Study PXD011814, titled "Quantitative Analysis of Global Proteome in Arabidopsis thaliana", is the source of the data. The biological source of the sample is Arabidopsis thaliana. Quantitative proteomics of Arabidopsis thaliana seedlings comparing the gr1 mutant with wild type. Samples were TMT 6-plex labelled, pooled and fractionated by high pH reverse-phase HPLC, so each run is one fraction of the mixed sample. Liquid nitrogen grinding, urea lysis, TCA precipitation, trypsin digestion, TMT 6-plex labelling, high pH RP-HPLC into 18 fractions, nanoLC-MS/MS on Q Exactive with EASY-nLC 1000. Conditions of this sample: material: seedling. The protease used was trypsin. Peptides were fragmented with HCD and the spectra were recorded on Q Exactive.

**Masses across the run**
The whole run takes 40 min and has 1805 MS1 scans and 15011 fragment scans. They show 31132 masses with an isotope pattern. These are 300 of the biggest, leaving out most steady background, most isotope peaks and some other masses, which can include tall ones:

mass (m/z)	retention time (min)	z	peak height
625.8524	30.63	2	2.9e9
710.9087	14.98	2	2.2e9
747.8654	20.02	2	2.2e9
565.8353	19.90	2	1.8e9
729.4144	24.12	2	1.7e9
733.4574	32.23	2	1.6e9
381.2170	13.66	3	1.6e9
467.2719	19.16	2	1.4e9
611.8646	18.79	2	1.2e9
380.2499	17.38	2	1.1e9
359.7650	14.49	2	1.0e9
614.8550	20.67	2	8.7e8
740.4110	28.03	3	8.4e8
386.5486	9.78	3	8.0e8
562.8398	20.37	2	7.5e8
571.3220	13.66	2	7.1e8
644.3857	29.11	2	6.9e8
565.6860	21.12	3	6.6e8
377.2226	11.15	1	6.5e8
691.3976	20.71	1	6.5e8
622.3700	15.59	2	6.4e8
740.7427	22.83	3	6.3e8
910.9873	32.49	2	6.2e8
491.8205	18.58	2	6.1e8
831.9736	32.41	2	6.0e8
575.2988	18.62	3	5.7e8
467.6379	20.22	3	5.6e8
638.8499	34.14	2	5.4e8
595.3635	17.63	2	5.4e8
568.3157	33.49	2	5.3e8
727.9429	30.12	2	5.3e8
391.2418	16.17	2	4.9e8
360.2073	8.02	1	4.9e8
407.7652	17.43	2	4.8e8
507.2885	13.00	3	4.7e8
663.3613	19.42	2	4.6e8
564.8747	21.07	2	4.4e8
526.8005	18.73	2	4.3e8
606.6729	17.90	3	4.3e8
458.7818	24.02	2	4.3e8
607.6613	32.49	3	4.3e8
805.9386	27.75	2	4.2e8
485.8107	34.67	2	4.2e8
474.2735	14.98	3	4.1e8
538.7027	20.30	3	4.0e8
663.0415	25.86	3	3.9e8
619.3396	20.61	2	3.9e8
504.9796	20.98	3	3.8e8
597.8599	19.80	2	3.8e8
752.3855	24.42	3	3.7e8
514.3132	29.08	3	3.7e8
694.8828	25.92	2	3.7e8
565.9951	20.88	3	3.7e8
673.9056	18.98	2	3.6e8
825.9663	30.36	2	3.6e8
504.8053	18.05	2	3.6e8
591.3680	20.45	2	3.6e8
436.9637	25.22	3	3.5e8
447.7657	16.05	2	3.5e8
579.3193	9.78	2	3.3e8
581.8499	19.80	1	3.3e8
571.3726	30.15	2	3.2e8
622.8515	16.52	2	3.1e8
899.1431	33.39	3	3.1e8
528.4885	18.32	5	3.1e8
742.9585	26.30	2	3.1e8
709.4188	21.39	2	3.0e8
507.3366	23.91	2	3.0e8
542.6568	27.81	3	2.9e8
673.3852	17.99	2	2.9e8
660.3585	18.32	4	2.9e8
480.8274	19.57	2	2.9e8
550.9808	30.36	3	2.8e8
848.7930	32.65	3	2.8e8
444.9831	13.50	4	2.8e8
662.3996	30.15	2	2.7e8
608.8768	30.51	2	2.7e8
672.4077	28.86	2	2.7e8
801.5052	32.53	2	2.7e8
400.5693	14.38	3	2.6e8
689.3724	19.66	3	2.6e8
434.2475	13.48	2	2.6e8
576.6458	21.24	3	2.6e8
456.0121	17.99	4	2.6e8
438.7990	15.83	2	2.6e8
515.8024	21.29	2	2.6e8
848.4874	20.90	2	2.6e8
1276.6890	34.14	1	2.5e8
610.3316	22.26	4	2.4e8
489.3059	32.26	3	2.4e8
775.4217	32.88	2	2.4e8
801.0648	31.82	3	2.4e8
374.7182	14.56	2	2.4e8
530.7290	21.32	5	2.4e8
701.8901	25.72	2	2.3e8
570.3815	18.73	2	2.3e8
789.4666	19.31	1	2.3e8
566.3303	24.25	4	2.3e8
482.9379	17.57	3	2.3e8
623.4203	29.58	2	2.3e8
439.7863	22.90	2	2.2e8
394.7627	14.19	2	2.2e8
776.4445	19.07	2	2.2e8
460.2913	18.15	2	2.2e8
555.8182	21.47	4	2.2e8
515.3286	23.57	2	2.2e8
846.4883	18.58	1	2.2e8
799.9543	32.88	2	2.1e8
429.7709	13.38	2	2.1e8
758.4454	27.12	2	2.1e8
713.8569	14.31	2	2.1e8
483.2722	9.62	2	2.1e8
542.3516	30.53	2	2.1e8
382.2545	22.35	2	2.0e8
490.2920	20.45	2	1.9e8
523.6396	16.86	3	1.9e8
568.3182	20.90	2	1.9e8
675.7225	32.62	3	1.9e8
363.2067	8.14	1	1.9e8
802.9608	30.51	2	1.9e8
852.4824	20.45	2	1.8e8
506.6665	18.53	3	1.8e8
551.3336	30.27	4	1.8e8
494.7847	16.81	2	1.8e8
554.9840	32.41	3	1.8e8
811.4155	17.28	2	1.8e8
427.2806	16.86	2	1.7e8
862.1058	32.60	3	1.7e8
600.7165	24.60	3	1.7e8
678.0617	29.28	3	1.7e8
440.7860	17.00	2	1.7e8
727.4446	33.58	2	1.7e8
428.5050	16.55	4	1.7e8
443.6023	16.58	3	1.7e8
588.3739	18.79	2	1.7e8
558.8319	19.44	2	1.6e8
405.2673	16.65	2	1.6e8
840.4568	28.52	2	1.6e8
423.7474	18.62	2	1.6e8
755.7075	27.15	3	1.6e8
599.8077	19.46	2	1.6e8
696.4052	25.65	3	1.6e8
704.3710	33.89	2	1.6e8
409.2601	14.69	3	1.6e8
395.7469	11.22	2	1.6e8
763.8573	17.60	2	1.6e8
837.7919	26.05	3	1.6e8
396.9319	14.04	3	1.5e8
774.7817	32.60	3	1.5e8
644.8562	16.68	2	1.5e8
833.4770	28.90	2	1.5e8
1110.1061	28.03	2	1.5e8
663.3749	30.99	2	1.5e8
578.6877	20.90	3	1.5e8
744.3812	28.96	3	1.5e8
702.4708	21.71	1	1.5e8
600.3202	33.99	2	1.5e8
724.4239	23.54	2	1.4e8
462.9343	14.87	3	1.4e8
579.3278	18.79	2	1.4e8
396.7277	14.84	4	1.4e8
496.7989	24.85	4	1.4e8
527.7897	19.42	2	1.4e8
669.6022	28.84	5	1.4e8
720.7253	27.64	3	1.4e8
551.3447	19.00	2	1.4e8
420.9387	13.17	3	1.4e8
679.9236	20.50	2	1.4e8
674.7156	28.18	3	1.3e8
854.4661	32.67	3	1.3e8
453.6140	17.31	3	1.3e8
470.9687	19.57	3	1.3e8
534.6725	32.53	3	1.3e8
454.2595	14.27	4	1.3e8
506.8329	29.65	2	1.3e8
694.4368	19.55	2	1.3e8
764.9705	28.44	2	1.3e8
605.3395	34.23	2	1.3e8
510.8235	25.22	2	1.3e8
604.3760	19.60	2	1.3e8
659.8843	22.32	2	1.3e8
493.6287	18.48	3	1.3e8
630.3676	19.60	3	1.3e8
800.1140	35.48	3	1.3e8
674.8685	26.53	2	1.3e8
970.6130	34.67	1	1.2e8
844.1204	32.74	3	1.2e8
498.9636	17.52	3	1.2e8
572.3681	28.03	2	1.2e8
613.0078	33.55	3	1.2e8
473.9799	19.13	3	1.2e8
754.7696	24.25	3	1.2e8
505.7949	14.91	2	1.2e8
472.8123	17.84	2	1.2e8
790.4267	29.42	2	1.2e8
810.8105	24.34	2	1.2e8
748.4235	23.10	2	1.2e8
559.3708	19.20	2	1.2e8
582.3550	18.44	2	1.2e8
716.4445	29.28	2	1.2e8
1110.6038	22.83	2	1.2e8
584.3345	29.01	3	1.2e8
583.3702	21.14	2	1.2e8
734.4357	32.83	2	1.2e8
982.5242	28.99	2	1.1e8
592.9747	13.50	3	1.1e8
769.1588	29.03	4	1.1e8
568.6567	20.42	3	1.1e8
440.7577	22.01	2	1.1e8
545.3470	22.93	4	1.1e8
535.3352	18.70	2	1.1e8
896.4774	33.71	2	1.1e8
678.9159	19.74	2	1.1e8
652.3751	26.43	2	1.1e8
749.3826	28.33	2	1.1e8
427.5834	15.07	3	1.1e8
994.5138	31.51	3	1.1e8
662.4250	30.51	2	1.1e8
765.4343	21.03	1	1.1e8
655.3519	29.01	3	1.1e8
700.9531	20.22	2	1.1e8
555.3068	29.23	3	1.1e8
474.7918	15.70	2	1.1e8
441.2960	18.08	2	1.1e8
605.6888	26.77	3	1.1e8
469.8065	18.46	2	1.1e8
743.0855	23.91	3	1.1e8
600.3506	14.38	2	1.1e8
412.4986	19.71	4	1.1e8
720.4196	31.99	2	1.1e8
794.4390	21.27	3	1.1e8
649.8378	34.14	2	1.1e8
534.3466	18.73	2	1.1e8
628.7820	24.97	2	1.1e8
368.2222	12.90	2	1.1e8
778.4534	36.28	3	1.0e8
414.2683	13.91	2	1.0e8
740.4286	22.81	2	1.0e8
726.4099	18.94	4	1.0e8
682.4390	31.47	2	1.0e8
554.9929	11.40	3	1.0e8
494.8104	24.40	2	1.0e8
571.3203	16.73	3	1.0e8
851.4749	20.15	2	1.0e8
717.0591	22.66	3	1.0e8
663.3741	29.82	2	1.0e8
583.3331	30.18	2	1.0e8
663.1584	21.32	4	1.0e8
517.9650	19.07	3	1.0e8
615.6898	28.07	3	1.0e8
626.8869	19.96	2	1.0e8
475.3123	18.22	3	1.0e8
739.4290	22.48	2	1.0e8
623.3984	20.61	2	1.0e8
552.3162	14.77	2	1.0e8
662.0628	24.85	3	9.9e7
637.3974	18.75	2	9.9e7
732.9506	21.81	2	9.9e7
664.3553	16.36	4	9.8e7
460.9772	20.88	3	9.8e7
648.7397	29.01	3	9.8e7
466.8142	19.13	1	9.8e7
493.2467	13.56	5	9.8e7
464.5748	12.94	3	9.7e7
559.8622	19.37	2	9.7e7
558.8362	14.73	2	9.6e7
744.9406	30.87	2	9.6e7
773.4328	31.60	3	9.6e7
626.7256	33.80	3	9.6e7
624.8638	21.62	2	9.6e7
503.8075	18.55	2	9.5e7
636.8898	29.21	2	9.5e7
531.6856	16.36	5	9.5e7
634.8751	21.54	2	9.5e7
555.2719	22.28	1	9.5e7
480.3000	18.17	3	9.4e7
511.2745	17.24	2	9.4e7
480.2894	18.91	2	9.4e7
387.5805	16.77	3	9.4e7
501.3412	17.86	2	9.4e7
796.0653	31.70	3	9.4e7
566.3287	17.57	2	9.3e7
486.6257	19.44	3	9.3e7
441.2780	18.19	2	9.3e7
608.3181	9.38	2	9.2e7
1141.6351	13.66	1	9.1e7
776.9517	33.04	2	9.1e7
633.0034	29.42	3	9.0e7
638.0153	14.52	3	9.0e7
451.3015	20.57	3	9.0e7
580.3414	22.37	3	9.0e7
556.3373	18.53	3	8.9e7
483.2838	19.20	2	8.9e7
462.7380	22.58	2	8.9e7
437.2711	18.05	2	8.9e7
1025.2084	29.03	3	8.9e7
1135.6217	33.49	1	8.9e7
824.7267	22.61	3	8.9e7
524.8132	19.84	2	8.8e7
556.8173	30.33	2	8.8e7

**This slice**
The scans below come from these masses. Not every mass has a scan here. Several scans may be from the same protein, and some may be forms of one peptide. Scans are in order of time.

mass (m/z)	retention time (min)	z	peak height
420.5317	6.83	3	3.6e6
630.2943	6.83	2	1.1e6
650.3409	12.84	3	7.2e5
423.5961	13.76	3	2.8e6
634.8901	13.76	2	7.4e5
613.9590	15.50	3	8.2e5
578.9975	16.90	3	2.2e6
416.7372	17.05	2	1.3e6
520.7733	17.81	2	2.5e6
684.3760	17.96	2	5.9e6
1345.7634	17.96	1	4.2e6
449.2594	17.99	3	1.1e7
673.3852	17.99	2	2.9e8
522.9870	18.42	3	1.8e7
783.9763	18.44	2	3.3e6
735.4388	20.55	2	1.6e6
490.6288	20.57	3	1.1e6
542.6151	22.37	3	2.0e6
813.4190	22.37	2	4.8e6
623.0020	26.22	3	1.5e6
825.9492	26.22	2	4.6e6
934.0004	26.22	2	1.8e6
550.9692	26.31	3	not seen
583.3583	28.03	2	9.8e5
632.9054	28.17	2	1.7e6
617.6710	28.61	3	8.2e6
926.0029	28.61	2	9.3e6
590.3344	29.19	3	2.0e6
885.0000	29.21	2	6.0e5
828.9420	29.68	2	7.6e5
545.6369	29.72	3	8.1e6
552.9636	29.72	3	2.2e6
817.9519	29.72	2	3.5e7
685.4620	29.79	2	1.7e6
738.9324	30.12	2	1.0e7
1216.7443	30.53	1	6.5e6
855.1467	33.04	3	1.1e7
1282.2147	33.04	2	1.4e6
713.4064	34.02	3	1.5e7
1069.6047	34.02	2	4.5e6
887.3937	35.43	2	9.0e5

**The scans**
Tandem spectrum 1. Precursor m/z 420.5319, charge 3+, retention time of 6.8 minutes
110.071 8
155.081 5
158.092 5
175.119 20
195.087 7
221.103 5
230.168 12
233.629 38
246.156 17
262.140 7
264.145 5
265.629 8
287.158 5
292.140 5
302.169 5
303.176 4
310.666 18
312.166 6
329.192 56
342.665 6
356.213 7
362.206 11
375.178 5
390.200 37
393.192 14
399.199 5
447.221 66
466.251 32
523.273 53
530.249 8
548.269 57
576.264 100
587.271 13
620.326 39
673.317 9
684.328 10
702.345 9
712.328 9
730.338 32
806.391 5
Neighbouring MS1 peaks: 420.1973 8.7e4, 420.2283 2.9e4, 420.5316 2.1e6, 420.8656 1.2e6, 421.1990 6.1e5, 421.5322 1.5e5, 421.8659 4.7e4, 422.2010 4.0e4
Hits: {"[TMT6plex]-C[Carbamidomethyl]GEPGHM[Oxidation]AR": 0.99}
Marked peaks:
m/z 110.071: immonium H
m/z 155.081: internal PG
m/z 158.092: y1-NH3
m/z 175.119: y1
m/z 195.087: internal GH
m/z 230.168: whole tag
m/z 233.629: y4-CH4SO++
m/z 246.156: y2
m/z 265.629: y4++
m/z 292.140: internal PGH
m/z 310.666: y6-CH4SO++
m/z 329.192: y3-CH4SO
m/z 342.665: y6++
m/z 362.206: a1
m/z 375.178: y3-H2O
m/z 390.200: b1
m/z 393.192: y3
m/z 399.199: precursor-CH4SO+++
m/z 447.221: b2
m/z 466.251: y4-CH4SO
m/z 523.273: y5-CH4SO
m/z 530.249: y4
m/z 548.269: a3
m/z 576.264: b3
m/z 587.271: y5
m/z 620.326: y6-CH4SO
m/z 673.317: b4
m/z 684.328: y6
m/z 702.345: a5
m/z 712.328: b5-H2O
m/z 730.338: b5
m/z 806.391: y8-CH4SO

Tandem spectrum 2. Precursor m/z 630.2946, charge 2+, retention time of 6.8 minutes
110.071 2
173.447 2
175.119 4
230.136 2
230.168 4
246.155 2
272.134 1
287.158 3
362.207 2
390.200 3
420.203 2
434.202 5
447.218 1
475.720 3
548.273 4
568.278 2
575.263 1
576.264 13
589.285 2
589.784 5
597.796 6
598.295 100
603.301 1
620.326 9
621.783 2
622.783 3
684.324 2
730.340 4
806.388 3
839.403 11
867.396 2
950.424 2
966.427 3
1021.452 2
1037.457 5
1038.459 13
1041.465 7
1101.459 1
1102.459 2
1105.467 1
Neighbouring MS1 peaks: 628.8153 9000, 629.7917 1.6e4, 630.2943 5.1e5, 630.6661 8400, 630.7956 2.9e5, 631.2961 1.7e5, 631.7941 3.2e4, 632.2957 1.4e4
Same neutral mass as scan 1, at another charge and at about the same time. Recurring here: scan 1's b1, b2, b3, b5, y1, y2 and y6.
Hits: {"[TMT6plex]-C[Carbamidomethyl]GEPGHM[Oxidation]AR": 0.99}
Marked peaks:
m/z 110.071: immonium H
m/z 175.119: y1
m/z 230.168: whole tag
m/z 246.155: y2
m/z 362.207: a1
m/z 390.200: b1
m/z 434.202: b6++
m/z 447.218: b2
m/z 548.273: a3
m/z 576.264: b3
m/z 598.295: precursor-CH4SO++
m/z 620.326: y6-CH4SO
m/z 621.783: precursor-NH3++
m/z 684.324: y6
m/z 730.340: b5
m/z 806.388: y8-CH4SO
m/z 839.403: a6
m/z 867.396: b6

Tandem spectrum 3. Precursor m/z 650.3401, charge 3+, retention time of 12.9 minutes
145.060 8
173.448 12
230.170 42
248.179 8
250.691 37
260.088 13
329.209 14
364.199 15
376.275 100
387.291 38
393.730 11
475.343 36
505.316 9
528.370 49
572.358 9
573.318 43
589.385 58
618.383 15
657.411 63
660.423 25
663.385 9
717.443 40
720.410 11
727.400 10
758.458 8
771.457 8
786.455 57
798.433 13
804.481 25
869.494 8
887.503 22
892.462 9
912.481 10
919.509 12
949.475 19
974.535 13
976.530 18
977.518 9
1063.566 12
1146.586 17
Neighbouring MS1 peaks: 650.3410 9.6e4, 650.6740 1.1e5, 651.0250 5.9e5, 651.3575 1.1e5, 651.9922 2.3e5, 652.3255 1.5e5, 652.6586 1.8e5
Hits: not identified

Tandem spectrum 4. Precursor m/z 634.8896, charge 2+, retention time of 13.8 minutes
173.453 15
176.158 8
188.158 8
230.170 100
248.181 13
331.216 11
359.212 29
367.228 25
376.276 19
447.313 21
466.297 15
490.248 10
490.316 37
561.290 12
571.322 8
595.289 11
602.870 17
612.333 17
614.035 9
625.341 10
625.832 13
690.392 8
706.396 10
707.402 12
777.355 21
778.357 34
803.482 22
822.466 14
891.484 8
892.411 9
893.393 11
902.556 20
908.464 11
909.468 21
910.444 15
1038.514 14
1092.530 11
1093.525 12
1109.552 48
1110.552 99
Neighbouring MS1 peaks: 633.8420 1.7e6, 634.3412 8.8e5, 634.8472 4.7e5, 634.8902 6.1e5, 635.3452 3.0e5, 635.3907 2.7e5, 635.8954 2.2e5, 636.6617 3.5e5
Hits: {"[TMT6plex]-HVLQDAK[TMT6plex]": 0.99}
Marked peaks:
m/z 230.170: whole tag
m/z 367.228: b1
m/z 376.276: y1
m/z 447.313: y2
m/z 466.297: b2
m/z 690.392: y4
m/z 803.482: y5
m/z 822.466: b5
m/z 902.556: y6

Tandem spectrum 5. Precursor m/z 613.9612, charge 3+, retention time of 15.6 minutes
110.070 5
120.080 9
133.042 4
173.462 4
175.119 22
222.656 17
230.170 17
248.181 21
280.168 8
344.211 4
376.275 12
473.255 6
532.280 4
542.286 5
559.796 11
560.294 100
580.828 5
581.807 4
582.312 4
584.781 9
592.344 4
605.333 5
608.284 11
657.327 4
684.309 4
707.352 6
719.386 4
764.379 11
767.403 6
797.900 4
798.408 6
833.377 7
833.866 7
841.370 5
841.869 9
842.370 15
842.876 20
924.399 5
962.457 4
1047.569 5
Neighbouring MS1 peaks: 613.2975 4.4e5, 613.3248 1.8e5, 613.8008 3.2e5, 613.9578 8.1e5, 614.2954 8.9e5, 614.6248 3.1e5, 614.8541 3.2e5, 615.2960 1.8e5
Hits: {"[TMT6plex]-NESFGC[Carbamidomethyl]NQDDLRR": 0.90}
Marked peaks:
m/z 120.080: immonium F
m/z 133.042: immonium C(cam)
m/z 175.119: y1
m/z 222.656: y3++
m/z 230.170: whole tag
m/z 280.168: y4++
m/z 344.211: b1
m/z 473.255: b2
m/z 542.286: b3-H2O
m/z 560.294: b3
m/z 608.284: precursor-NH3+++
m/z 657.327: y5-NH3
m/z 684.309: y11++
m/z 707.352: b4
m/z 764.379: b5
m/z 833.377: b12++
m/z 924.399: b6

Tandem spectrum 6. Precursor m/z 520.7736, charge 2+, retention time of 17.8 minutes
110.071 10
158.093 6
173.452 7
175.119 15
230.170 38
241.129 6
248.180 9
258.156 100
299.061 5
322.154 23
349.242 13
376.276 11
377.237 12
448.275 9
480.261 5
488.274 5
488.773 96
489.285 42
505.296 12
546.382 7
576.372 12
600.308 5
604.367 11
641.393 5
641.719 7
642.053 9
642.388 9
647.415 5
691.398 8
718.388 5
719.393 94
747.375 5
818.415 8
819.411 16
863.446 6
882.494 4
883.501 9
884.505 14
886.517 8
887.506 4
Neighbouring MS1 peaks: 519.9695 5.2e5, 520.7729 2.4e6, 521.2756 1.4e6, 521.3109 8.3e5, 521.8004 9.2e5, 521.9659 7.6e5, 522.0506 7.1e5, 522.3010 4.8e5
Hits: {"[TMT6plex]-FAGVDM[Oxidation]R": 0.99}
Marked peaks:
m/z 158.093: y1-NH3
m/z 175.119: y1
m/z 230.170: whole tag
m/z 258.156: y2-CH4SO
m/z 322.154: y2
m/z 349.242: a1
m/z 377.237: b1
m/z 448.275: b2
m/z 488.773: precursor-CH4SO++
m/z 505.296: b3
m/z 576.372: a4
m/z 600.308: y6-CH4SO
m/z 604.367: b4
m/z 691.398: a5
m/z 719.393: b5

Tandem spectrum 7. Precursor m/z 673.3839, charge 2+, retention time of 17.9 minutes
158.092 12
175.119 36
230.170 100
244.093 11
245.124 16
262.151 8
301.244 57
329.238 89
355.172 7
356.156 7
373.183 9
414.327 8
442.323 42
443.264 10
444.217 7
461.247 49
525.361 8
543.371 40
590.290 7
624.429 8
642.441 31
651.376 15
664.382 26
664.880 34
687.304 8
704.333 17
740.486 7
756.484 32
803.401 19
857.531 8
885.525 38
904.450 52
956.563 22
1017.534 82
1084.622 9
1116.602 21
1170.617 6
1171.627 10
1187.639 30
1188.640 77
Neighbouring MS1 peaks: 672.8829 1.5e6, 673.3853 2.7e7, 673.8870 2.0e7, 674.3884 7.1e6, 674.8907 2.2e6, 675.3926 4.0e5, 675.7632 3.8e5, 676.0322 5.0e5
Hits: {"[TMT6plex]-VITVNEAQSR": 0.99}
Marked peaks:
m/z 158.092: y1-NH3
m/z 175.119: y1
m/z 230.170: whole tag
m/z 244.093: internal NE
m/z 245.124: y2-NH3
m/z 262.151: y2
m/z 301.244: a1
m/z 329.238: b1
m/z 373.183: y3-NH3
m/z 414.327: a2
m/z 442.323: b2
m/z 444.217: y4-NH3
m/z 461.247: y4
m/z 525.361: b3-H2O
m/z 543.371: b3
m/z 590.290: y5
m/z 624.429: b4-H2O
m/z 642.441: b4
m/z 664.382: precursor-H2O++
m/z 664.880: precursor-H2O++ isotope
m/z 687.304: y6-NH3
m/z 704.333: y6
m/z 756.484: b5
m/z 803.401: y7
m/z 857.531: a6
m/z 885.525: b6
m/z 904.450: y8
m/z 956.563: b7
m/z 1017.534: y9
m/z 1084.622: b8

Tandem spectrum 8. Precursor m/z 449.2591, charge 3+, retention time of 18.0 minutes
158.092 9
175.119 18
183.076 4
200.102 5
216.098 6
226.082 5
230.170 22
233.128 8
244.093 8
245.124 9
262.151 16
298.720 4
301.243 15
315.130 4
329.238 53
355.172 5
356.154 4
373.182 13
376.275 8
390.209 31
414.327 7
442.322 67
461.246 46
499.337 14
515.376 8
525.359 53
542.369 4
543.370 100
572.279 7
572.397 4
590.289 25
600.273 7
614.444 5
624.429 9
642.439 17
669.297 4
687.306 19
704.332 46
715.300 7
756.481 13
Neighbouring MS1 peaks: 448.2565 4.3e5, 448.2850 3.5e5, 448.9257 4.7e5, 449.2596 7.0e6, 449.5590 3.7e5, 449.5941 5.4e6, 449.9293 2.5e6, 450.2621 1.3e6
Same neutral mass as scan 7, at another charge and at about the same time. Shared peaks include that scan's b3, b4, b5, y1, y2, y4, y5 and y6.
Hits: {"[TMT6plex]-VITVNEAQSR": 0.99}
Marked peaks:
m/z 158.092: y1-NH3
m/z 175.119: y1
m/z 200.102: internal AQ
m/z 216.098: internal QS
m/z 226.082: internal NE-H2O
m/z 230.170: whole tag
m/z 244.093: internal NE
m/z 245.124: y2-NH3
m/z 262.151: y2
m/z 301.243: a1
m/z 315.130: internal NEA
m/z 329.238: b1
m/z 373.182: y3-NH3
m/z 390.209: y3
m/z 414.327: a2
m/z 442.322: b2
m/z 461.246: y4
m/z 515.376: a3
m/z 525.359: b3-H2O
m/z 543.370: b3
m/z 572.279: y5-H2O
m/z 590.289: y5
m/z 614.444: a4
m/z 624.429: b4-H2O
m/z 642.439: b4
m/z 687.306: y6-NH3
m/z 704.332: y6
m/z 756.481: b5

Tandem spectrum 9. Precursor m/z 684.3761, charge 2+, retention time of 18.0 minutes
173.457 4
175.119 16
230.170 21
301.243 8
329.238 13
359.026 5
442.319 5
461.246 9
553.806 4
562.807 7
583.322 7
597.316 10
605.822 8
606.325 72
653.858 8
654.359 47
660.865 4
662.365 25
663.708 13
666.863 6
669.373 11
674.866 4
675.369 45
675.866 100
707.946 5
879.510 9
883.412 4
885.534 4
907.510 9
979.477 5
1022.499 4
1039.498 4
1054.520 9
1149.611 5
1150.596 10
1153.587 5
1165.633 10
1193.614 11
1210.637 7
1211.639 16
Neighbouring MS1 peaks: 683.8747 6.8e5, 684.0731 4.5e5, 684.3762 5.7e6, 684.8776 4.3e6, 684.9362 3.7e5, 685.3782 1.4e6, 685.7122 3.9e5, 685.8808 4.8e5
Hits: {"[TMT6plex]-VITVNEAQSR plus a sodium ion in place of a proton (+21.982 Da), site not determined": 0.40, "something else": 0.60}
Marked peaks:
m/z 175.119: y1
m/z 230.170: whole tag
m/z 301.243: a1
m/z 329.238: b1
m/z 442.319: b2
m/z 461.246: y4
m/z 675.369: precursor-H2O++
m/z 675.866: precursor-NH3++
m/z 879.510: a6
m/z 907.510: b6
m/z 1022.499: y9-NH3
m/z 1039.498: y9
m/z 1165.633: a9
m/z 1193.614: b9

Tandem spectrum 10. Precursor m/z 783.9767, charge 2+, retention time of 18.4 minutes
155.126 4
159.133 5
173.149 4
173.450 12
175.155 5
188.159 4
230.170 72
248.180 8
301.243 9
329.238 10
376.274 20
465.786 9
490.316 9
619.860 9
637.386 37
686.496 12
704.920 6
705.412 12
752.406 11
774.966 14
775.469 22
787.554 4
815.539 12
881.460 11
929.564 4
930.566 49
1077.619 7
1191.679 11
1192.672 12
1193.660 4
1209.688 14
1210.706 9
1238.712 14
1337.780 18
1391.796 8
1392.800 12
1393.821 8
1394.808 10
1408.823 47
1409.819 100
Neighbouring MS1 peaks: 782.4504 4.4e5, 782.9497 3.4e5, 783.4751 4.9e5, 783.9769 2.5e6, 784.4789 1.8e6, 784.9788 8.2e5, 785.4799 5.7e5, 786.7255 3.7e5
Hits: {"[TMT6plex]-VK[TMT6plex]EDFNK[TMT6plex]": 0.99}
Marked peaks:
m/z 230.170: whole tag
m/z 301.243: a1
m/z 329.238: b1
m/z 376.274: y1
m/z 465.786: b4++
m/z 490.316: y2
m/z 619.860: y6++
m/z 637.386: y3
m/z 686.496: b2
m/z 752.406: y4
m/z 774.966: precursor-H2O++
m/z 775.469: precursor-NH3++
m/z 815.539: b3
m/z 881.460: y5
m/z 930.566: b4
m/z 1191.679: b6
m/z 1192.672: b6 isotope
m/z 1238.712: y6

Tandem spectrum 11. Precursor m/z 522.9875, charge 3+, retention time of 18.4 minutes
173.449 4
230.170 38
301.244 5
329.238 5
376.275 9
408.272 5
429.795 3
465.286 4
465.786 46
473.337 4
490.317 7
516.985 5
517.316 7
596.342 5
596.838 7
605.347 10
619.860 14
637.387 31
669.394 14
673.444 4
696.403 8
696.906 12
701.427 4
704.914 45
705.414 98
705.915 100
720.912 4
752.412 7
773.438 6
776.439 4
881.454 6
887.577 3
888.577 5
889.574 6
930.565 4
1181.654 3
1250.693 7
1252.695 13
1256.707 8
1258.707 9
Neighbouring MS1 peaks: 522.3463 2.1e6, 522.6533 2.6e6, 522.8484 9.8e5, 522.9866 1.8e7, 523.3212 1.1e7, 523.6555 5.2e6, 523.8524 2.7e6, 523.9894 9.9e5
The same neutral mass as scan 10, in a different charge state and at about the same time. The peaks in common include scan 10's b4, b4++, y1, y2, y3, y4, y5 and y6++.
Hits: {"[TMT6plex]-VK[TMT6plex]EDFNK[TMT6plex]": 0.99}
Marked peaks:
m/z 230.170: whole tag
m/z 301.244: a1
m/z 329.238: b1
m/z 376.275: y1
m/z 408.272: b3++
m/z 465.786: b4++
m/z 490.317: y2
m/z 516.985: precursor-H2O+++
m/z 517.316: precursor-NH3+++
m/z 596.342: b6++
m/z 596.838: b6++ isotope
m/z 619.860: y6++
m/z 637.387: y3
m/z 752.412: y4
m/z 881.454: y5
m/z 930.565: b4

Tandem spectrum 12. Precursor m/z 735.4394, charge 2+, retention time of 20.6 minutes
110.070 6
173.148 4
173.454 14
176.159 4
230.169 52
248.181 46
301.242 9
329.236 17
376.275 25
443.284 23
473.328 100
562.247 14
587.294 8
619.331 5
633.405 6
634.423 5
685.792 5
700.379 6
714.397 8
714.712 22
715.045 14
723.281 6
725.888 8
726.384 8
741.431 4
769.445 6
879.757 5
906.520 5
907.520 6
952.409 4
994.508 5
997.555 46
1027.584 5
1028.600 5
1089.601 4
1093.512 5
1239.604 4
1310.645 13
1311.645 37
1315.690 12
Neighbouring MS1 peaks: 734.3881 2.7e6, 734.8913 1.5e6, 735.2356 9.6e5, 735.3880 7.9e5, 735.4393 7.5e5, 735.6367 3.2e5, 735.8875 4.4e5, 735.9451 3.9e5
Hits: {"[TMT6plex]-VNPTQIDPK[TMT6plex]": 0.98}
Marked peaks:
m/z 230.169: whole tag
m/z 301.242: a1
m/z 329.236: b1
m/z 376.275: y1
m/z 443.284: b2
m/z 473.328: y2
m/z 769.445: b5
m/z 997.555: b7
m/z 1027.584: y7

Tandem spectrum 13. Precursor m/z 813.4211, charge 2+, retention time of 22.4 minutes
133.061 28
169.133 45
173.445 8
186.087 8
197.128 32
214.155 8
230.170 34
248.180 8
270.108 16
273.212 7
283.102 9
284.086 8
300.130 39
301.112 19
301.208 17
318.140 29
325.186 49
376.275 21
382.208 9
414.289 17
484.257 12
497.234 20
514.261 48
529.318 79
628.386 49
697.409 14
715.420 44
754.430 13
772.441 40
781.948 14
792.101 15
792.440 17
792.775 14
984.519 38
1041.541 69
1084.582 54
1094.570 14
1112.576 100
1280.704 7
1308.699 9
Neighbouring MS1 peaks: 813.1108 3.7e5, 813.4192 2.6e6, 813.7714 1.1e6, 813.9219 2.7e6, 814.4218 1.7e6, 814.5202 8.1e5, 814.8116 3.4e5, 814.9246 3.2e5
Hits: {"[TMT6plex]-AIDVSGPDGAPVQGN": 0.99}
Marked peaks:
m/z 133.061: y1
m/z 169.133: internal PV-CO
m/z 186.087: internal QG
m/z 197.128: internal PV
m/z 230.170: whole tag
m/z 270.108: internal GPD
m/z 273.212: a1
m/z 300.130: y3-H2O
m/z 301.112: y3-NH3
m/z 301.208: b1
m/z 318.140: y3
m/z 325.186: internal PVQ
m/z 382.208: internal PVQG
m/z 414.289: b2
m/z 497.234: y5-NH3
m/z 514.261: y5
m/z 529.318: b3
m/z 628.386: b4
m/z 697.409: b5-H2O
m/z 715.420: b5
m/z 754.430: b6-H2O
m/z 772.441: b6
m/z 984.519: b8
m/z 1041.541: b9
m/z 1084.582: a10
m/z 1094.570: b10-H2O
m/z 1112.576: b10
m/z 1280.704: a12
m/z 1308.699: b12

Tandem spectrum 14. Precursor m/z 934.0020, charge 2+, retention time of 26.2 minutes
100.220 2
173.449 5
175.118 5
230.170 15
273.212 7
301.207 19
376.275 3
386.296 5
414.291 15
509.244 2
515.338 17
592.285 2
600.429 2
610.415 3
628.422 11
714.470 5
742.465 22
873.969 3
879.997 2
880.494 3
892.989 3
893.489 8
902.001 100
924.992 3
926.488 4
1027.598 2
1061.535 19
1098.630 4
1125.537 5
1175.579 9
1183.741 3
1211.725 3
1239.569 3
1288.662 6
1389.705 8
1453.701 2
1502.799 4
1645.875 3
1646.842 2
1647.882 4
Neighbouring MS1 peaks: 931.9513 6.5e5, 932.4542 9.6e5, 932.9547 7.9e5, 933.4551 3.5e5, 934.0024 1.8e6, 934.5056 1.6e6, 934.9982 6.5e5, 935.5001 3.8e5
Hits: {"[TMT6plex]-AITLNPTSAIM[Oxidation]YGNR": 0.99}
Marked peaks:
m/z 175.118: y1
m/z 230.170: whole tag
m/z 273.212: a1
m/z 301.207: b1
m/z 386.296: a2
m/z 414.291: b2
m/z 509.244: y4
m/z 515.338: b3
m/z 592.285: y5-CH4SO
m/z 600.429: a4
m/z 610.415: b4-H2O
m/z 628.422: b4
m/z 714.470: a5
m/z 742.465: b5
m/z 902.001: precursor-CH4SO++
m/z 924.992: precursor-H2O++
m/z 1027.598: b8
m/z 1061.535: y10-CH4SO
m/z 1098.630: b9
m/z 1125.537: y10
m/z 1175.579: y11-CH4SO
m/z 1211.725: b10
m/z 1239.569: y11
m/z 1288.662: y12-CH4SO
m/z 1389.705: y13-CH4SO
m/z 1453.701: y13
m/z 1502.799: y14-CH4SO

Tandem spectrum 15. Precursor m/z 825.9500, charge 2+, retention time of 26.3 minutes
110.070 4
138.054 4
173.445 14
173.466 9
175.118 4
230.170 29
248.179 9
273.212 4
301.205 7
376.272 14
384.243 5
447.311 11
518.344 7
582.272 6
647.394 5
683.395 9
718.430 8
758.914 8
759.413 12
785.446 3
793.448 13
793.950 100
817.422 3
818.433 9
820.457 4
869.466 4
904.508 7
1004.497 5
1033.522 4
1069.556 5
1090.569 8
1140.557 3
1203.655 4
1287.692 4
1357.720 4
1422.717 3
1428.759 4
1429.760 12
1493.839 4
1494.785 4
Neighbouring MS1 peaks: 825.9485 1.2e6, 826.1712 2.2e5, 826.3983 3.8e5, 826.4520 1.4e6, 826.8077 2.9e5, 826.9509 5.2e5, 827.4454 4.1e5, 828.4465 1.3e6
Hits: {"[TMT6plex]-AM[Oxidation]LGEWAEAAK[TMT6plex]": 0.99}
Marked peaks:
m/z 230.170: whole tag
m/z 273.212: a1
m/z 301.205: b1
m/z 376.272: y1
m/z 384.243: b2-CH4SO
m/z 447.311: y2
m/z 518.344: y3
m/z 647.394: y4
m/z 718.430: y5
m/z 793.950: precursor-CH4SO++
m/z 817.422: precursor-NH3++
m/z 869.466: b6-CH4SO
m/z 904.508: y6
m/z 1004.497: b7
m/z 1090.569: y8
m/z 1203.655: y9

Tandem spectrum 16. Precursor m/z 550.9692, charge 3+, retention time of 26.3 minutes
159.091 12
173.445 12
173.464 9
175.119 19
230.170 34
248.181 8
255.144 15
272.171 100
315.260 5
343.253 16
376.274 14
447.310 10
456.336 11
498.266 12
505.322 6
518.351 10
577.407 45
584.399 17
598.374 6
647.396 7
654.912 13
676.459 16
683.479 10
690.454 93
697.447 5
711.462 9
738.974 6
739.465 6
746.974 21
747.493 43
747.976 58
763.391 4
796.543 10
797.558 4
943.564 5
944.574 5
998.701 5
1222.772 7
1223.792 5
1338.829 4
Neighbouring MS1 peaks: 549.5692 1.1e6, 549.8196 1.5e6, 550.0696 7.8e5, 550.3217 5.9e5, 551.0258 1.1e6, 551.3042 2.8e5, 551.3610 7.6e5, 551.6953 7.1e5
Same neutral mass as scan 15, at another charge and at about the same time. Recurring here: scan 15's y1, y2, y3 and y4.
Hits: {"[TMT6plex]-AM[Oxidation]LGEWAEAAK[TMT6plex]": 0.90}
Marked peaks:
m/z 159.091: immonium W
m/z 230.170: whole tag
m/z 376.274: y1
m/z 447.310: y2
m/z 518.351: y3
m/z 647.396: y4

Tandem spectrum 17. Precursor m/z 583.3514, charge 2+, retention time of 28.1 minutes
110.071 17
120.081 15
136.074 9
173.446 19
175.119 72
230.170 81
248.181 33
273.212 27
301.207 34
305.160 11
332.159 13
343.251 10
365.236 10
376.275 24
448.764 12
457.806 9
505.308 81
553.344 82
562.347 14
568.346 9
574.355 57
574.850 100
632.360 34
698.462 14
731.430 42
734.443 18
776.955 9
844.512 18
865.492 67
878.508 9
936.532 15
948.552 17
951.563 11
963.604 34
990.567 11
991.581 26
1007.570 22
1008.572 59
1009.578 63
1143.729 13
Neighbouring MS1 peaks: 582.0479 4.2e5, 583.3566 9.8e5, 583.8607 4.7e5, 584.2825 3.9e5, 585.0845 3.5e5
Hits: {"[TMT6plex]-APYAVIFR": 0.99}
Marked peaks:
m/z 120.081: immonium F
m/z 136.074: immonium Y
m/z 175.119: y1
m/z 230.170: whole tag
m/z 273.212: a1
m/z 301.207: b1
m/z 305.160: y2-NH3
m/z 332.159: internal PYA
m/z 632.360: b4
m/z 731.430: b5
m/z 844.512: b6
m/z 865.492: y7
m/z 991.581: b7

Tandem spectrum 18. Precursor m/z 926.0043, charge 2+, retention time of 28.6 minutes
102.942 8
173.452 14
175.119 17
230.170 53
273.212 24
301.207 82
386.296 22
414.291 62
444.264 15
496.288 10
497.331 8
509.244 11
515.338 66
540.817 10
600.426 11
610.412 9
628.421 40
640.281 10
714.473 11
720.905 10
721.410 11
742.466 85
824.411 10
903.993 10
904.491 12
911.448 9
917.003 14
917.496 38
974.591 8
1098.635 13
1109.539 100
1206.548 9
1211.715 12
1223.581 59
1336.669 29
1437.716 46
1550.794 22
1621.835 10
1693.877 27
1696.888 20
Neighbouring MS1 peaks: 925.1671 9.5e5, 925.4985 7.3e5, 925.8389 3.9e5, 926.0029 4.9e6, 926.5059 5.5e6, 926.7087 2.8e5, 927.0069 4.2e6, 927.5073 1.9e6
Compared with scan 14, this peptide measures about 16.00 Da lighter. Recurring here: scan 14's b2, b3, b4, b5, b9, b10, y1 and y4. Shifted by that mass: that scan's y10 to 1109.539, y11 to 1223.581, y13 to 1437.716.
Hits: {"[TMT6plex]-AITLNPTSAIMYGNR": 0.99}
Marked peaks:
m/z 175.119: y1
m/z 230.170: whole tag
m/z 273.212: a1
m/z 301.207: b1
m/z 386.296: a2
m/z 414.291: b2
m/z 497.331: b3-H2O
m/z 509.244: y4
m/z 515.338: b3
m/z 600.426: a4
m/z 610.412: b4-H2O
m/z 628.421: b4
m/z 640.281: y5
m/z 714.473: a5
m/z 742.466: b5
m/z 824.411: y7
m/z 911.448: y8
m/z 917.003: precursor-H2O++
m/z 917.496: precursor-NH3++
m/z 1098.635: b9
m/z 1109.539: y10
m/z 1206.548: y11-NH3
m/z 1211.715: b10
m/z 1223.581: y11
m/z 1336.669: y12
m/z 1437.716: y13
m/z 1550.794: y14

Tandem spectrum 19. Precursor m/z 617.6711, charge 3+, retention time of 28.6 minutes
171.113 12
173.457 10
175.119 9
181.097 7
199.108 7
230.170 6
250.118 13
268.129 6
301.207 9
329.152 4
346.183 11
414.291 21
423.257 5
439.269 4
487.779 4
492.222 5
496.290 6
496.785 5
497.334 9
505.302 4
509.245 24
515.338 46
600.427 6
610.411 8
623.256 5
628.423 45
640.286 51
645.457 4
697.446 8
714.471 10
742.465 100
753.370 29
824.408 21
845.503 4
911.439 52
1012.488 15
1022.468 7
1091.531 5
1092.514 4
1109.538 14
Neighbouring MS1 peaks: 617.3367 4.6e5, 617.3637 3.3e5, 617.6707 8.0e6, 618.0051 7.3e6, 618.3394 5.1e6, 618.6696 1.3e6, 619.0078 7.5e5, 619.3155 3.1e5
The same neutral mass as scan 18, at another charge and at about the same time. Recurring here: scan 18's b4, b5, y1, y4, y5, y7, y8 and y10.
Hits: {"[TMT6plex]-AITLNPTSAIMYGNR": 0.99}
Marked peaks:
m/z 171.113: internal PT-CO
m/z 175.119: y1
m/z 181.097: internal PT-H2O
m/z 199.108: internal PT
m/z 230.170: whole tag
m/z 301.207: b1
m/z 346.183: y3
m/z 414.291: b2
m/z 492.222: y4-NH3
m/z 509.245: y4
m/z 515.338: b3
m/z 600.427: a4
m/z 610.411: b4-H2O
m/z 623.256: y5-NH3
m/z 628.423: b4
m/z 640.286: y5
m/z 714.471: a5
m/z 742.465: b5
m/z 753.370: y6
m/z 824.408: y7
m/z 911.439: y8
m/z 1012.488: y9
m/z 1091.531: y10-H2O
m/z 1092.514: y10-NH3
m/z 1109.538: y10

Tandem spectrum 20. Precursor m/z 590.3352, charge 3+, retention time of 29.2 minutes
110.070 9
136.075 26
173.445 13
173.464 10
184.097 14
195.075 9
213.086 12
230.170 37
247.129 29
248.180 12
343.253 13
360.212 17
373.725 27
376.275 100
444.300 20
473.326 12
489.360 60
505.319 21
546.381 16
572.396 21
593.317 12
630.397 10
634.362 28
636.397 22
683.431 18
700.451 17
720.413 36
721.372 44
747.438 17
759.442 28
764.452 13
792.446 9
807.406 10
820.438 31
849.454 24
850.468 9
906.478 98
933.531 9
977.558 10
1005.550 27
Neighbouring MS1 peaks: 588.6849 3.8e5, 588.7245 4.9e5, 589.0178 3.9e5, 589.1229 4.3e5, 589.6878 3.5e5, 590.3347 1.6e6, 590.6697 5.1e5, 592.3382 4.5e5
Hits: {"[TMT6plex]-LTFEEGVQM[Oxidation]LK[TMT6plex]": 0.99}
Marked peaks:
m/z 230.170: whole tag
m/z 343.253: b1
m/z 376.275: y1
m/z 444.300: b2
m/z 489.360: y2
m/z 572.396: y3-CH4SO
m/z 636.397: y3
m/z 700.451: y4-CH4SO
m/z 720.413: b4
m/z 764.452: y4
m/z 849.454: b5
m/z 906.478: b6
m/z 1005.550: b7

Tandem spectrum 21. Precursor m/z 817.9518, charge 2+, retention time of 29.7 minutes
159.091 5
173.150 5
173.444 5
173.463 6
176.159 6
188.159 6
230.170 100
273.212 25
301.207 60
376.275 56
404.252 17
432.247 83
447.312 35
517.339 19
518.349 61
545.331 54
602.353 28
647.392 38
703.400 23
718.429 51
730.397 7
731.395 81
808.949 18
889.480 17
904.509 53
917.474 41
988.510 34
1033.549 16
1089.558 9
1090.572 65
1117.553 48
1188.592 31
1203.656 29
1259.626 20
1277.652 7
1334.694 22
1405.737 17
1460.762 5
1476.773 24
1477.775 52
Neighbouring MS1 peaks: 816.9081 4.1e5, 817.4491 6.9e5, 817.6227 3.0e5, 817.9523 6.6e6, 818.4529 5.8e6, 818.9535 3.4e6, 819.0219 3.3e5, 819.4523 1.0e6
Compared with scan 15, this peptide measures about 16.00 Da lighter. Recurring here: that scan's y1, y2, y3, y4, y5, y6, y8 and y9. Moved by the same mass: that scan's b7 to 988.510.
Hits: {"[TMT6plex]-AMLGEWAEAAK[TMT6plex]": 0.99}
Marked peaks:
m/z 159.091: immonium W
m/z 230.170: whole tag
m/z 273.212: a1
m/z 301.207: b1
m/z 376.275: y1
m/z 404.252: a2
m/z 432.247: b2
m/z 447.312: y2
m/z 517.339: a3
m/z 518.349: y3
m/z 545.331: b3
m/z 602.353: b4
m/z 647.392: y4
m/z 703.400: a5
m/z 718.429: y5
m/z 731.395: b5
m/z 808.949: precursor-H2O++
m/z 889.480: a6
m/z 904.509: y6
m/z 917.474: b6
m/z 988.510: b7
m/z 1033.549: y7
m/z 1089.558: a8
m/z 1090.572: y8
m/z 1117.553: b8
m/z 1188.592: b9
m/z 1203.656: y9
m/z 1259.626: b10
m/z 1334.694: y10

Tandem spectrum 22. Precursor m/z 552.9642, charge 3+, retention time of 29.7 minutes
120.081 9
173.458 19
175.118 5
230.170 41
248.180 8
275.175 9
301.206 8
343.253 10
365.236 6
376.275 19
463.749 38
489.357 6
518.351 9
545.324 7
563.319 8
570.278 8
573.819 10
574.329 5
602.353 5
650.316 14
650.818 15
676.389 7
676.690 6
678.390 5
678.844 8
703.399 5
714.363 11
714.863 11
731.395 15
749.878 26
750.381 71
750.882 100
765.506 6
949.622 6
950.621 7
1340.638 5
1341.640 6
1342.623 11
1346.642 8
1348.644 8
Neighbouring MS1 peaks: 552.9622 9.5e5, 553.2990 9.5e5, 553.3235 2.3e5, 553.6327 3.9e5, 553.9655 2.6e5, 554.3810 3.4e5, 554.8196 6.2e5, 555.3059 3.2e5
Relative to scan 21, the neutral mass is about 21.98 Da heavier. Recurring here: scan 21's b1, b4, b5, y1 and y3.
Hits: {"[TMT6plex]-AMLGEWAEAAK[TMT6plex] with a sodium ion in place of a proton (+21.982 Da); the site is not settled": 0.90}
Marked peaks:
m/z 230.170: whole tag
m/z 301.206: b1
m/z 376.275: y1
m/z 463.749: y6++
m/z 518.351: y3
m/z 602.353: b4
m/z 678.844: y10++
m/z 703.399: a5
m/z 731.395: b5

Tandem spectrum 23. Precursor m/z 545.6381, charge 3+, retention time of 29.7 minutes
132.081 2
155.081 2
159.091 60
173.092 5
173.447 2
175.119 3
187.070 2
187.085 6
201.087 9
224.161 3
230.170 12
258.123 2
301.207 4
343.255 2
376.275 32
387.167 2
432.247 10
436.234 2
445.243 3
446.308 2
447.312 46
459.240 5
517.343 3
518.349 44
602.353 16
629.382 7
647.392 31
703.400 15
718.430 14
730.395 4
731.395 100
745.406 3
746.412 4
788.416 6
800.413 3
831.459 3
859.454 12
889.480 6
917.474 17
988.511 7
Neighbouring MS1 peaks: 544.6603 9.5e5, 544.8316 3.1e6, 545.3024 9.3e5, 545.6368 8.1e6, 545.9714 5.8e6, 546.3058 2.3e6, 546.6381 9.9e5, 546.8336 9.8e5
The same neutral mass as scan 21, at another charge and at about the same time. The peaks in common include that scan's b5, b6, b7, y1, y2, y3, y4 and y5.
Hits: {"[TMT6plex]-AMLGEWAEAAK[TMT6plex]": 0.99}
Marked peaks:
m/z 159.091: immonium W
m/z 173.092: internal AE-CO
m/z 187.070: internal GE
m/z 201.087: internal AE
m/z 224.161: y2++
m/z 230.170: whole tag
m/z 258.123: internal WA
m/z 301.207: b1
m/z 376.275: y1
m/z 387.167: internal EWA
m/z 432.247: b2
m/z 447.312: y2
m/z 518.349: y3
m/z 602.353: b4
m/z 629.382: y4-H2O
m/z 647.392: y4
m/z 703.400: a5
m/z 718.430: y5
m/z 731.395: b5
m/z 889.480: a6
m/z 917.474: b6
m/z 988.511: b7

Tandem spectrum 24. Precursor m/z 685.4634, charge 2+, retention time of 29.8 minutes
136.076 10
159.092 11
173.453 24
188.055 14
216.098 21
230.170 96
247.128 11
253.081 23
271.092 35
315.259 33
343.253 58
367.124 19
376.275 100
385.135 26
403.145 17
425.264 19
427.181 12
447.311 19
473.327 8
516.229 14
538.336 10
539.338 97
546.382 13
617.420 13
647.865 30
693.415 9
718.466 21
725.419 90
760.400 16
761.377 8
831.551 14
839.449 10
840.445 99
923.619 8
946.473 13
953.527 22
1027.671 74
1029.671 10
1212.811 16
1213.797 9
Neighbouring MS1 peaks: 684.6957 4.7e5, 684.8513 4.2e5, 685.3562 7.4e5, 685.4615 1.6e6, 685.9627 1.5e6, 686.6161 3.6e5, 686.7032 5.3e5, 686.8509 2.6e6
Hits: {"[TMT6plex]-LPVLTAVAK[TMT6plex]": 0.99}
Marked peaks:
m/z 230.170: whole tag
m/z 315.259: a1
m/z 343.253: b1
m/z 376.275: y1
m/z 447.311: y2
m/z 546.382: y3
m/z 617.420: y4
m/z 718.466: y5
m/z 831.551: y6
m/z 923.619: b7
m/z 1027.671: y8

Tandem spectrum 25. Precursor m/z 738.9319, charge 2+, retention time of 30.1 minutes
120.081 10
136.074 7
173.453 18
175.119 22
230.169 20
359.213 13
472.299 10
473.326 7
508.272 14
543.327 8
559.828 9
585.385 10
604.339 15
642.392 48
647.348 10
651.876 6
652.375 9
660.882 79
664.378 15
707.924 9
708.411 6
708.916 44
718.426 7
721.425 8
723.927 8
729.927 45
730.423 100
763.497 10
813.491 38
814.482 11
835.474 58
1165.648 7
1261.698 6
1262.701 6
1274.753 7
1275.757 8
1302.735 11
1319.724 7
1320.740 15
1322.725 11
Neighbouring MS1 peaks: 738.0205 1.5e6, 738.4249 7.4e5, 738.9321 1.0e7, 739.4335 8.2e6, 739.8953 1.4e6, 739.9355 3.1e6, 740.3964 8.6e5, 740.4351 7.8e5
Hits: unassigned

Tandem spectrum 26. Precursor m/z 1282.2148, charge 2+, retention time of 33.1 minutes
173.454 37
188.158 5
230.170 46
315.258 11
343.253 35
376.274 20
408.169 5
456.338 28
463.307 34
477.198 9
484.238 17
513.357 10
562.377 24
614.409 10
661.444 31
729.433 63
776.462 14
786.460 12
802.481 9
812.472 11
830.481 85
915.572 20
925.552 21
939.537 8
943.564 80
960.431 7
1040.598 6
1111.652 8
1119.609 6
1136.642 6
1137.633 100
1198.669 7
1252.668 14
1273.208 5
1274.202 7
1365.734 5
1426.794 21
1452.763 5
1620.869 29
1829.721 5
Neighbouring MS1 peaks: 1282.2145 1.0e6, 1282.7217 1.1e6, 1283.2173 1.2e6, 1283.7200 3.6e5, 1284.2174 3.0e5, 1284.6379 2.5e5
Hits: {"[TMT6plex]-LIGTDTIPASLDPTYDVVSK[TMT6plex]": 0.99}
Marked peaks:
m/z 230.170: whole tag
m/z 315.258: a1
m/z 343.253: b1
m/z 376.274: y1
m/z 456.338: b2
m/z 463.307: y2
m/z 477.198: internal DPTY
m/z 484.238: internal PASLD
m/z 513.357: b3
m/z 562.377: y3
m/z 614.409: b4
m/z 661.444: y4
m/z 729.433: b5
m/z 776.462: y5
m/z 802.481: a6
m/z 812.472: b6-H2O
m/z 830.481: b6
m/z 915.572: a7
m/z 925.552: b7-H2O
m/z 939.537: y6
m/z 943.564: b7
m/z 1111.652: b9
m/z 1119.609: y8-H2O
m/z 1137.633: y8
m/z 1252.668: y9
m/z 1273.208: precursor-H2O++
m/z 1365.734: y10
m/z 1426.794: b12
m/z 1452.763: y11
m/z 1620.869: y13

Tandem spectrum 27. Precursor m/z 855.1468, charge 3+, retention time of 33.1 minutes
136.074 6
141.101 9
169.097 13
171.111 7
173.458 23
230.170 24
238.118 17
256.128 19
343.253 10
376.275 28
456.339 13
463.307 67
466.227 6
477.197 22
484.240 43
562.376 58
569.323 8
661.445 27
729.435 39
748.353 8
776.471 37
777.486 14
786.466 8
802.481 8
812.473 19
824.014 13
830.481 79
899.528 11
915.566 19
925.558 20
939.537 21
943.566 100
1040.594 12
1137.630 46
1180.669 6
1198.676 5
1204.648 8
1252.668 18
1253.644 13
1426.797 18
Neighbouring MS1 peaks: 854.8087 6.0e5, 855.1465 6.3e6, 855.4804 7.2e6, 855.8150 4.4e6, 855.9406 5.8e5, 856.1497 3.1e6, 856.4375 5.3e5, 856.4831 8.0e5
Same neutral mass as scan 26, in a different charge state and at about the same time. Recurring here: that scan's y1, y2, y3, y4, y5, y6, y8 and y9.
Hits: {"[TMT6plex]-LIGTDTIPASLDPTYDVVSK[TMT6plex]": 0.99}
Marked peaks:
m/z 136.074: immonium Y
m/z 141.101: internal PA-CO
m/z 169.097: internal PA
m/z 171.111: internal IG
m/z 230.170: whole tag
m/z 238.118: internal PAS-H2O
m/z 256.128: internal PAS
m/z 343.253: b1
m/z 376.275: y1
m/z 456.339: b2
m/z 463.307: y2
m/z 477.197: internal DPTY
m/z 484.240: internal PASLD
m/z 562.376: y3
m/z 569.323: y8++
m/z 661.445: y4
m/z 729.435: b5
m/z 776.471: y5
m/z 802.481: a6
m/z 812.473: b6-H2O
m/z 830.481: b6
m/z 915.566: a7
m/z 925.558: b7-H2O
m/z 939.537: y6
m/z 943.566: b7
m/z 1137.630: y8
m/z 1180.669: b10-H2O
m/z 1198.676: b10
m/z 1252.668: y9
m/z 1426.797: b12

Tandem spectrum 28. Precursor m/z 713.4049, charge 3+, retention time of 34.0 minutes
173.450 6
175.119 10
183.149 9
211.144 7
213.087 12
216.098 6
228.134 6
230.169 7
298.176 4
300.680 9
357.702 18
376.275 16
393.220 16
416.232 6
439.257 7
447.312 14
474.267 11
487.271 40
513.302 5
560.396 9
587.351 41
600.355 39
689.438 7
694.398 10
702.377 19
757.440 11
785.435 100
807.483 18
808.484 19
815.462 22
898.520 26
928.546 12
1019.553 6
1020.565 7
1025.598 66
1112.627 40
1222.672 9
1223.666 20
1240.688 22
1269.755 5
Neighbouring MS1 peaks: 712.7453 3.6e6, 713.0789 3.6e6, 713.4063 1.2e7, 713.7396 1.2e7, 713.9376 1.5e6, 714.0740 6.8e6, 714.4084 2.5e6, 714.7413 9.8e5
Hits: {"[TMT6plex]-DAALNAIQSPLLDIGIER": 0.99}
Marked peaks:
m/z 175.119: y1
m/z 183.149: internal PL-CO
m/z 211.144: internal PL
m/z 216.098: internal QS
m/z 228.134: internal LN
m/z 230.169: whole tag
m/z 298.176: internal SPL
m/z 416.232: b2
m/z 439.257: internal PLLD
m/z 474.267: y4
m/z 487.271: b3
m/z 513.302: y9++
m/z 587.351: y5
m/z 600.355: b4
m/z 702.377: y6
m/z 757.440: a6
m/z 785.435: b6
m/z 815.462: y7
m/z 898.520: b7
m/z 928.546: y8
m/z 1025.598: y9
m/z 1112.627: y10
m/z 1222.672: y11-H2O
m/z 1223.666: y11-NH3
m/z 1240.688: y11

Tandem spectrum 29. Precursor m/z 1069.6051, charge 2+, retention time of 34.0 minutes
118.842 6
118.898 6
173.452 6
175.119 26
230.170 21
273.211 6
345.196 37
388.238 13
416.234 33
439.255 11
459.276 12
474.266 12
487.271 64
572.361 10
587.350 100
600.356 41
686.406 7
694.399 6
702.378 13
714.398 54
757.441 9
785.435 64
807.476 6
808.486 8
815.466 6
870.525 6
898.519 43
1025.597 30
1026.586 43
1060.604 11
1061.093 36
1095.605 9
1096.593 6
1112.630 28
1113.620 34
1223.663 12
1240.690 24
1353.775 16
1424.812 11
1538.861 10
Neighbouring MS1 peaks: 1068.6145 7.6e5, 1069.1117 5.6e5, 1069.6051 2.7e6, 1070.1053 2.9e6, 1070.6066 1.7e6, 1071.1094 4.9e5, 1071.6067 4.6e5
The same neutral mass as scan 28, at another charge and at about the same time. The peaks in common include that scan's y1, y4, y5, y6, y7, y9, y10 and y11.
Hits: {"[TMT6plex]-DAALNAIQSPLLDIGIER": 0.99}
Marked peaks:
m/z 175.119: y1
m/z 230.170: whole tag
m/z 345.196: b1
m/z 388.238: a2
m/z 416.234: b2
m/z 439.255: internal PLLD
m/z 459.276: a3
m/z 474.266: y4
m/z 487.271: b3
m/z 572.361: a4
m/z 587.350: y5
m/z 600.356: b4
m/z 686.406: a5
m/z 702.378: y6
m/z 714.398: b5
m/z 757.441: a6
m/z 785.435: b6
m/z 815.466: y7
m/z 870.525: a7
m/z 898.519: b7
m/z 1025.597: y9
m/z 1026.586: b8
m/z 1060.604: precursor-H2O++
m/z 1061.093: precursor-NH3++
m/z 1095.605: b9-H2O
m/z 1096.593: b9-NH3
m/z 1112.630: y10
m/z 1113.620: b9
m/z 1223.663: y11-NH3
m/z 1240.690: y11
m/z 1353.775: y12
m/z 1424.812: y13
m/z 1538.861: y14

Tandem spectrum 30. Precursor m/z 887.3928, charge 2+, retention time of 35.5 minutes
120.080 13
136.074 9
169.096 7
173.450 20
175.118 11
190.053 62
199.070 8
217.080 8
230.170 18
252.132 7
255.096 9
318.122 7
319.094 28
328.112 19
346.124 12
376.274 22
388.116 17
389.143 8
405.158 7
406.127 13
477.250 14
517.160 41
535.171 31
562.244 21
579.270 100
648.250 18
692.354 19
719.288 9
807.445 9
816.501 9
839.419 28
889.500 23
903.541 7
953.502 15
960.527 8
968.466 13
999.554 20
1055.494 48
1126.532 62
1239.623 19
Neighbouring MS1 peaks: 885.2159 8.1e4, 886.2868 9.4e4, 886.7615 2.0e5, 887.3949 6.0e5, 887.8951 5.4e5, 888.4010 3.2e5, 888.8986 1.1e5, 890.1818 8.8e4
Hits: {"[Acetyl]-M[Oxidation]ESEIASEFLPFC[Carbamidomethyl]R": 0.99}
Marked peaks:
m/z 120.080: immonium F
m/z 175.118: y1
m/z 190.053: b1
m/z 199.070: internal ES-H2O
m/z 217.080: internal ES
m/z 255.096: b2-CH4SO
m/z 318.122: y2-NH3
m/z 319.094: b2
m/z 328.112: internal ESE-H2O
m/z 346.124: internal ESE
m/z 388.116: b3-H2O
m/z 405.158: internal PFC[Carbamidomethyl]
m/z 406.127: b3
m/z 517.160: b4-H2O
m/z 535.171: b4
m/z 562.244: y4-NH3
m/z 579.270: y4
m/z 648.250: b5
m/z 692.354: y5
m/z 719.288: b6
m/z 839.419: y6
m/z 968.466: y7
m/z 1055.494: y8
m/z 1126.532: y9
m/z 1239.623: y10

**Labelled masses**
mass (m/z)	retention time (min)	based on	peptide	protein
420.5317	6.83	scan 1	[TMT6plex]-C[Carbamidomethyl]GEPGHM[Oxidation]AR	CSP2 (or a close relative)
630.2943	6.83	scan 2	[TMT6plex]-C[Carbamidomethyl]GEPGHM[Oxidation]AR	CSP2 (or a close relative)
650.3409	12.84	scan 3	not assigned	-
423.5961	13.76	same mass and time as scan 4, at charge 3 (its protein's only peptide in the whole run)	[TMT6plex]-HVLQDAK[TMT6plex]	SSL8 (rests on one peptide)
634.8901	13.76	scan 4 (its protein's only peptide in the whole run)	[TMT6plex]-HVLQDAK[TMT6plex]	SSL8 (rests on one peptide)
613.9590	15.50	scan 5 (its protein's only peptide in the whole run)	[TMT6plex]-NESFGC[Carbamidomethyl]NQDDLRR	T30E16.16 (Q9LQ56) (rests on one peptide)
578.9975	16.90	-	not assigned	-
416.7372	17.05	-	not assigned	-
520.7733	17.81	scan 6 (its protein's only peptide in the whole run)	[TMT6plex]-FAGVDM[Oxidation]R	RPS16B (rests on one peptide)
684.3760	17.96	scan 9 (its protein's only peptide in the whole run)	[TMT6plex]-VITVNEAQSR + a sodium ion in place of a proton (+21.982 Da) (site open) (only a guess)	RBG8, if the peptide is right (rests on one peptide)
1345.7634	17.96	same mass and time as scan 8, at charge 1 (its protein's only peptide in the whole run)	[TMT6plex]-VITVNEAQSR	RBG8 (rests on one peptide)
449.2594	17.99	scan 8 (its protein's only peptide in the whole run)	[TMT6plex]-VITVNEAQSR	RBG8 (rests on one peptide)
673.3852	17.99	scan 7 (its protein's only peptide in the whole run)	[TMT6plex]-VITVNEAQSR	RBG8 (rests on one peptide)
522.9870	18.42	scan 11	[TMT6plex]-VK[TMT6plex]EDFNK[TMT6plex]	VAMP721 (or a close relative)
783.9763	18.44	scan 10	[TMT6plex]-VK[TMT6plex]EDFNK[TMT6plex]	VAMP721 (or a close relative)
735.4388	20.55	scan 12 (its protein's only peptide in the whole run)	[TMT6plex]-VNPTQIDPK[TMT6plex]	At4g20840 (rests on one peptide)
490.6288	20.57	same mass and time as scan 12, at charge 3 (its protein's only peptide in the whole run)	[TMT6plex]-VNPTQIDPK[TMT6plex]	At4g20840 (rests on one peptide)
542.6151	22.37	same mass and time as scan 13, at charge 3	[TMT6plex]-AIDVSGPDGAPVQGN	CSP2
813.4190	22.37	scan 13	[TMT6plex]-AIDVSGPDGAPVQGN	CSP2
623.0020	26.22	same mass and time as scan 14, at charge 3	[TMT6plex]-AITLNPTSAIM[Oxidation]YGNR	At4g22670
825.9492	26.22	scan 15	[TMT6plex]-AM[Oxidation]LGEWAEAAK[TMT6plex]	At4g22670
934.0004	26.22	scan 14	[TMT6plex]-AITLNPTSAIM[Oxidation]YGNR	At4g22670
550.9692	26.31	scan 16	[TMT6plex]-AM[Oxidation]LGEWAEAAK[TMT6plex]	At4g22670
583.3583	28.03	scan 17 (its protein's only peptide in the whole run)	[TMT6plex]-APYAVIFR	YSL6 (rests on one peptide)
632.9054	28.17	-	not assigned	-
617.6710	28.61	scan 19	[TMT6plex]-AITLNPTSAIMYGNR	At4g22670
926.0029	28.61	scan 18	[TMT6plex]-AITLNPTSAIMYGNR	At4g22670
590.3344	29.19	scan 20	[TMT6plex]-LTFEEGVQM[Oxidation]LK[TMT6plex]	IBI1
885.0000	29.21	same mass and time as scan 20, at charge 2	[TMT6plex]-LTFEEGVQM[Oxidation]LK[TMT6plex]	IBI1
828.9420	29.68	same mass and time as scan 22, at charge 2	[TMT6plex]-AMLGEWAEAAK[TMT6plex], carrying a sodium ion in place of a proton (+21.982 Da) at an undetermined site	At4g22670
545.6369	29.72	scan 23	[TMT6plex]-AMLGEWAEAAK[TMT6plex]	At4g22670
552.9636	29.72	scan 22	[TMT6plex]-AMLGEWAEAAK[TMT6plex] with a sodium ion in place of a proton (+21.982 Da); the site is not settled	At4g22670
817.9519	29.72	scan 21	[TMT6plex]-AMLGEWAEAAK[TMT6plex]	At4g22670
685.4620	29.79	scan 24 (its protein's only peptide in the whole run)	[TMT6plex]-LPVLTAVAK[TMT6plex]	GLY1 (rests on one peptide)
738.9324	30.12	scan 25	not assigned	-
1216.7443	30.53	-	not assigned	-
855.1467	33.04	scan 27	[TMT6plex]-LIGTDTIPASLDPTYDVVSK[TMT6plex]	CXE5
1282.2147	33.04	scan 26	[TMT6plex]-LIGTDTIPASLDPTYDVVSK[TMT6plex]	CXE5
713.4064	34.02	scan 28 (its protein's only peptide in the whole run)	[TMT6plex]-DAALNAIQSPLLDIGIER	FTSZ2-1 (or a close relative) (rests on one peptide)
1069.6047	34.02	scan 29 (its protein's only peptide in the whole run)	[TMT6plex]-DAALNAIQSPLLDIGIER	FTSZ2-1 (or a close relative) (rests on one peptide)
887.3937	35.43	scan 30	[Acetyl]-M[Oxidation]ESEIASEFLPFC[Carbamidomethyl]R	CXE5

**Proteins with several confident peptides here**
- Scans 1, 2 and 13: 2 peptides of Cold shock protein 2 (CSP2, Q41188). These scans cover residues 71-85 and 134-142 of its 203 residues. 1 of the peptides could also come from a close relative.
- Scans 14, 15, 16, 18, 19, 21, 22 and 23: 2 peptides of FAM10 family protein At4g22670 (At4g22670, Q93YR3). These scans cover residues 149-163 and 202-212 of its 441 residues.
- Scans 26, 27 and 30: 2 peptides of Probable carboxylesterase 5 (CXE5, Q9FX94). These scans cover residues 1-14 and 24-43 of its 319 residues.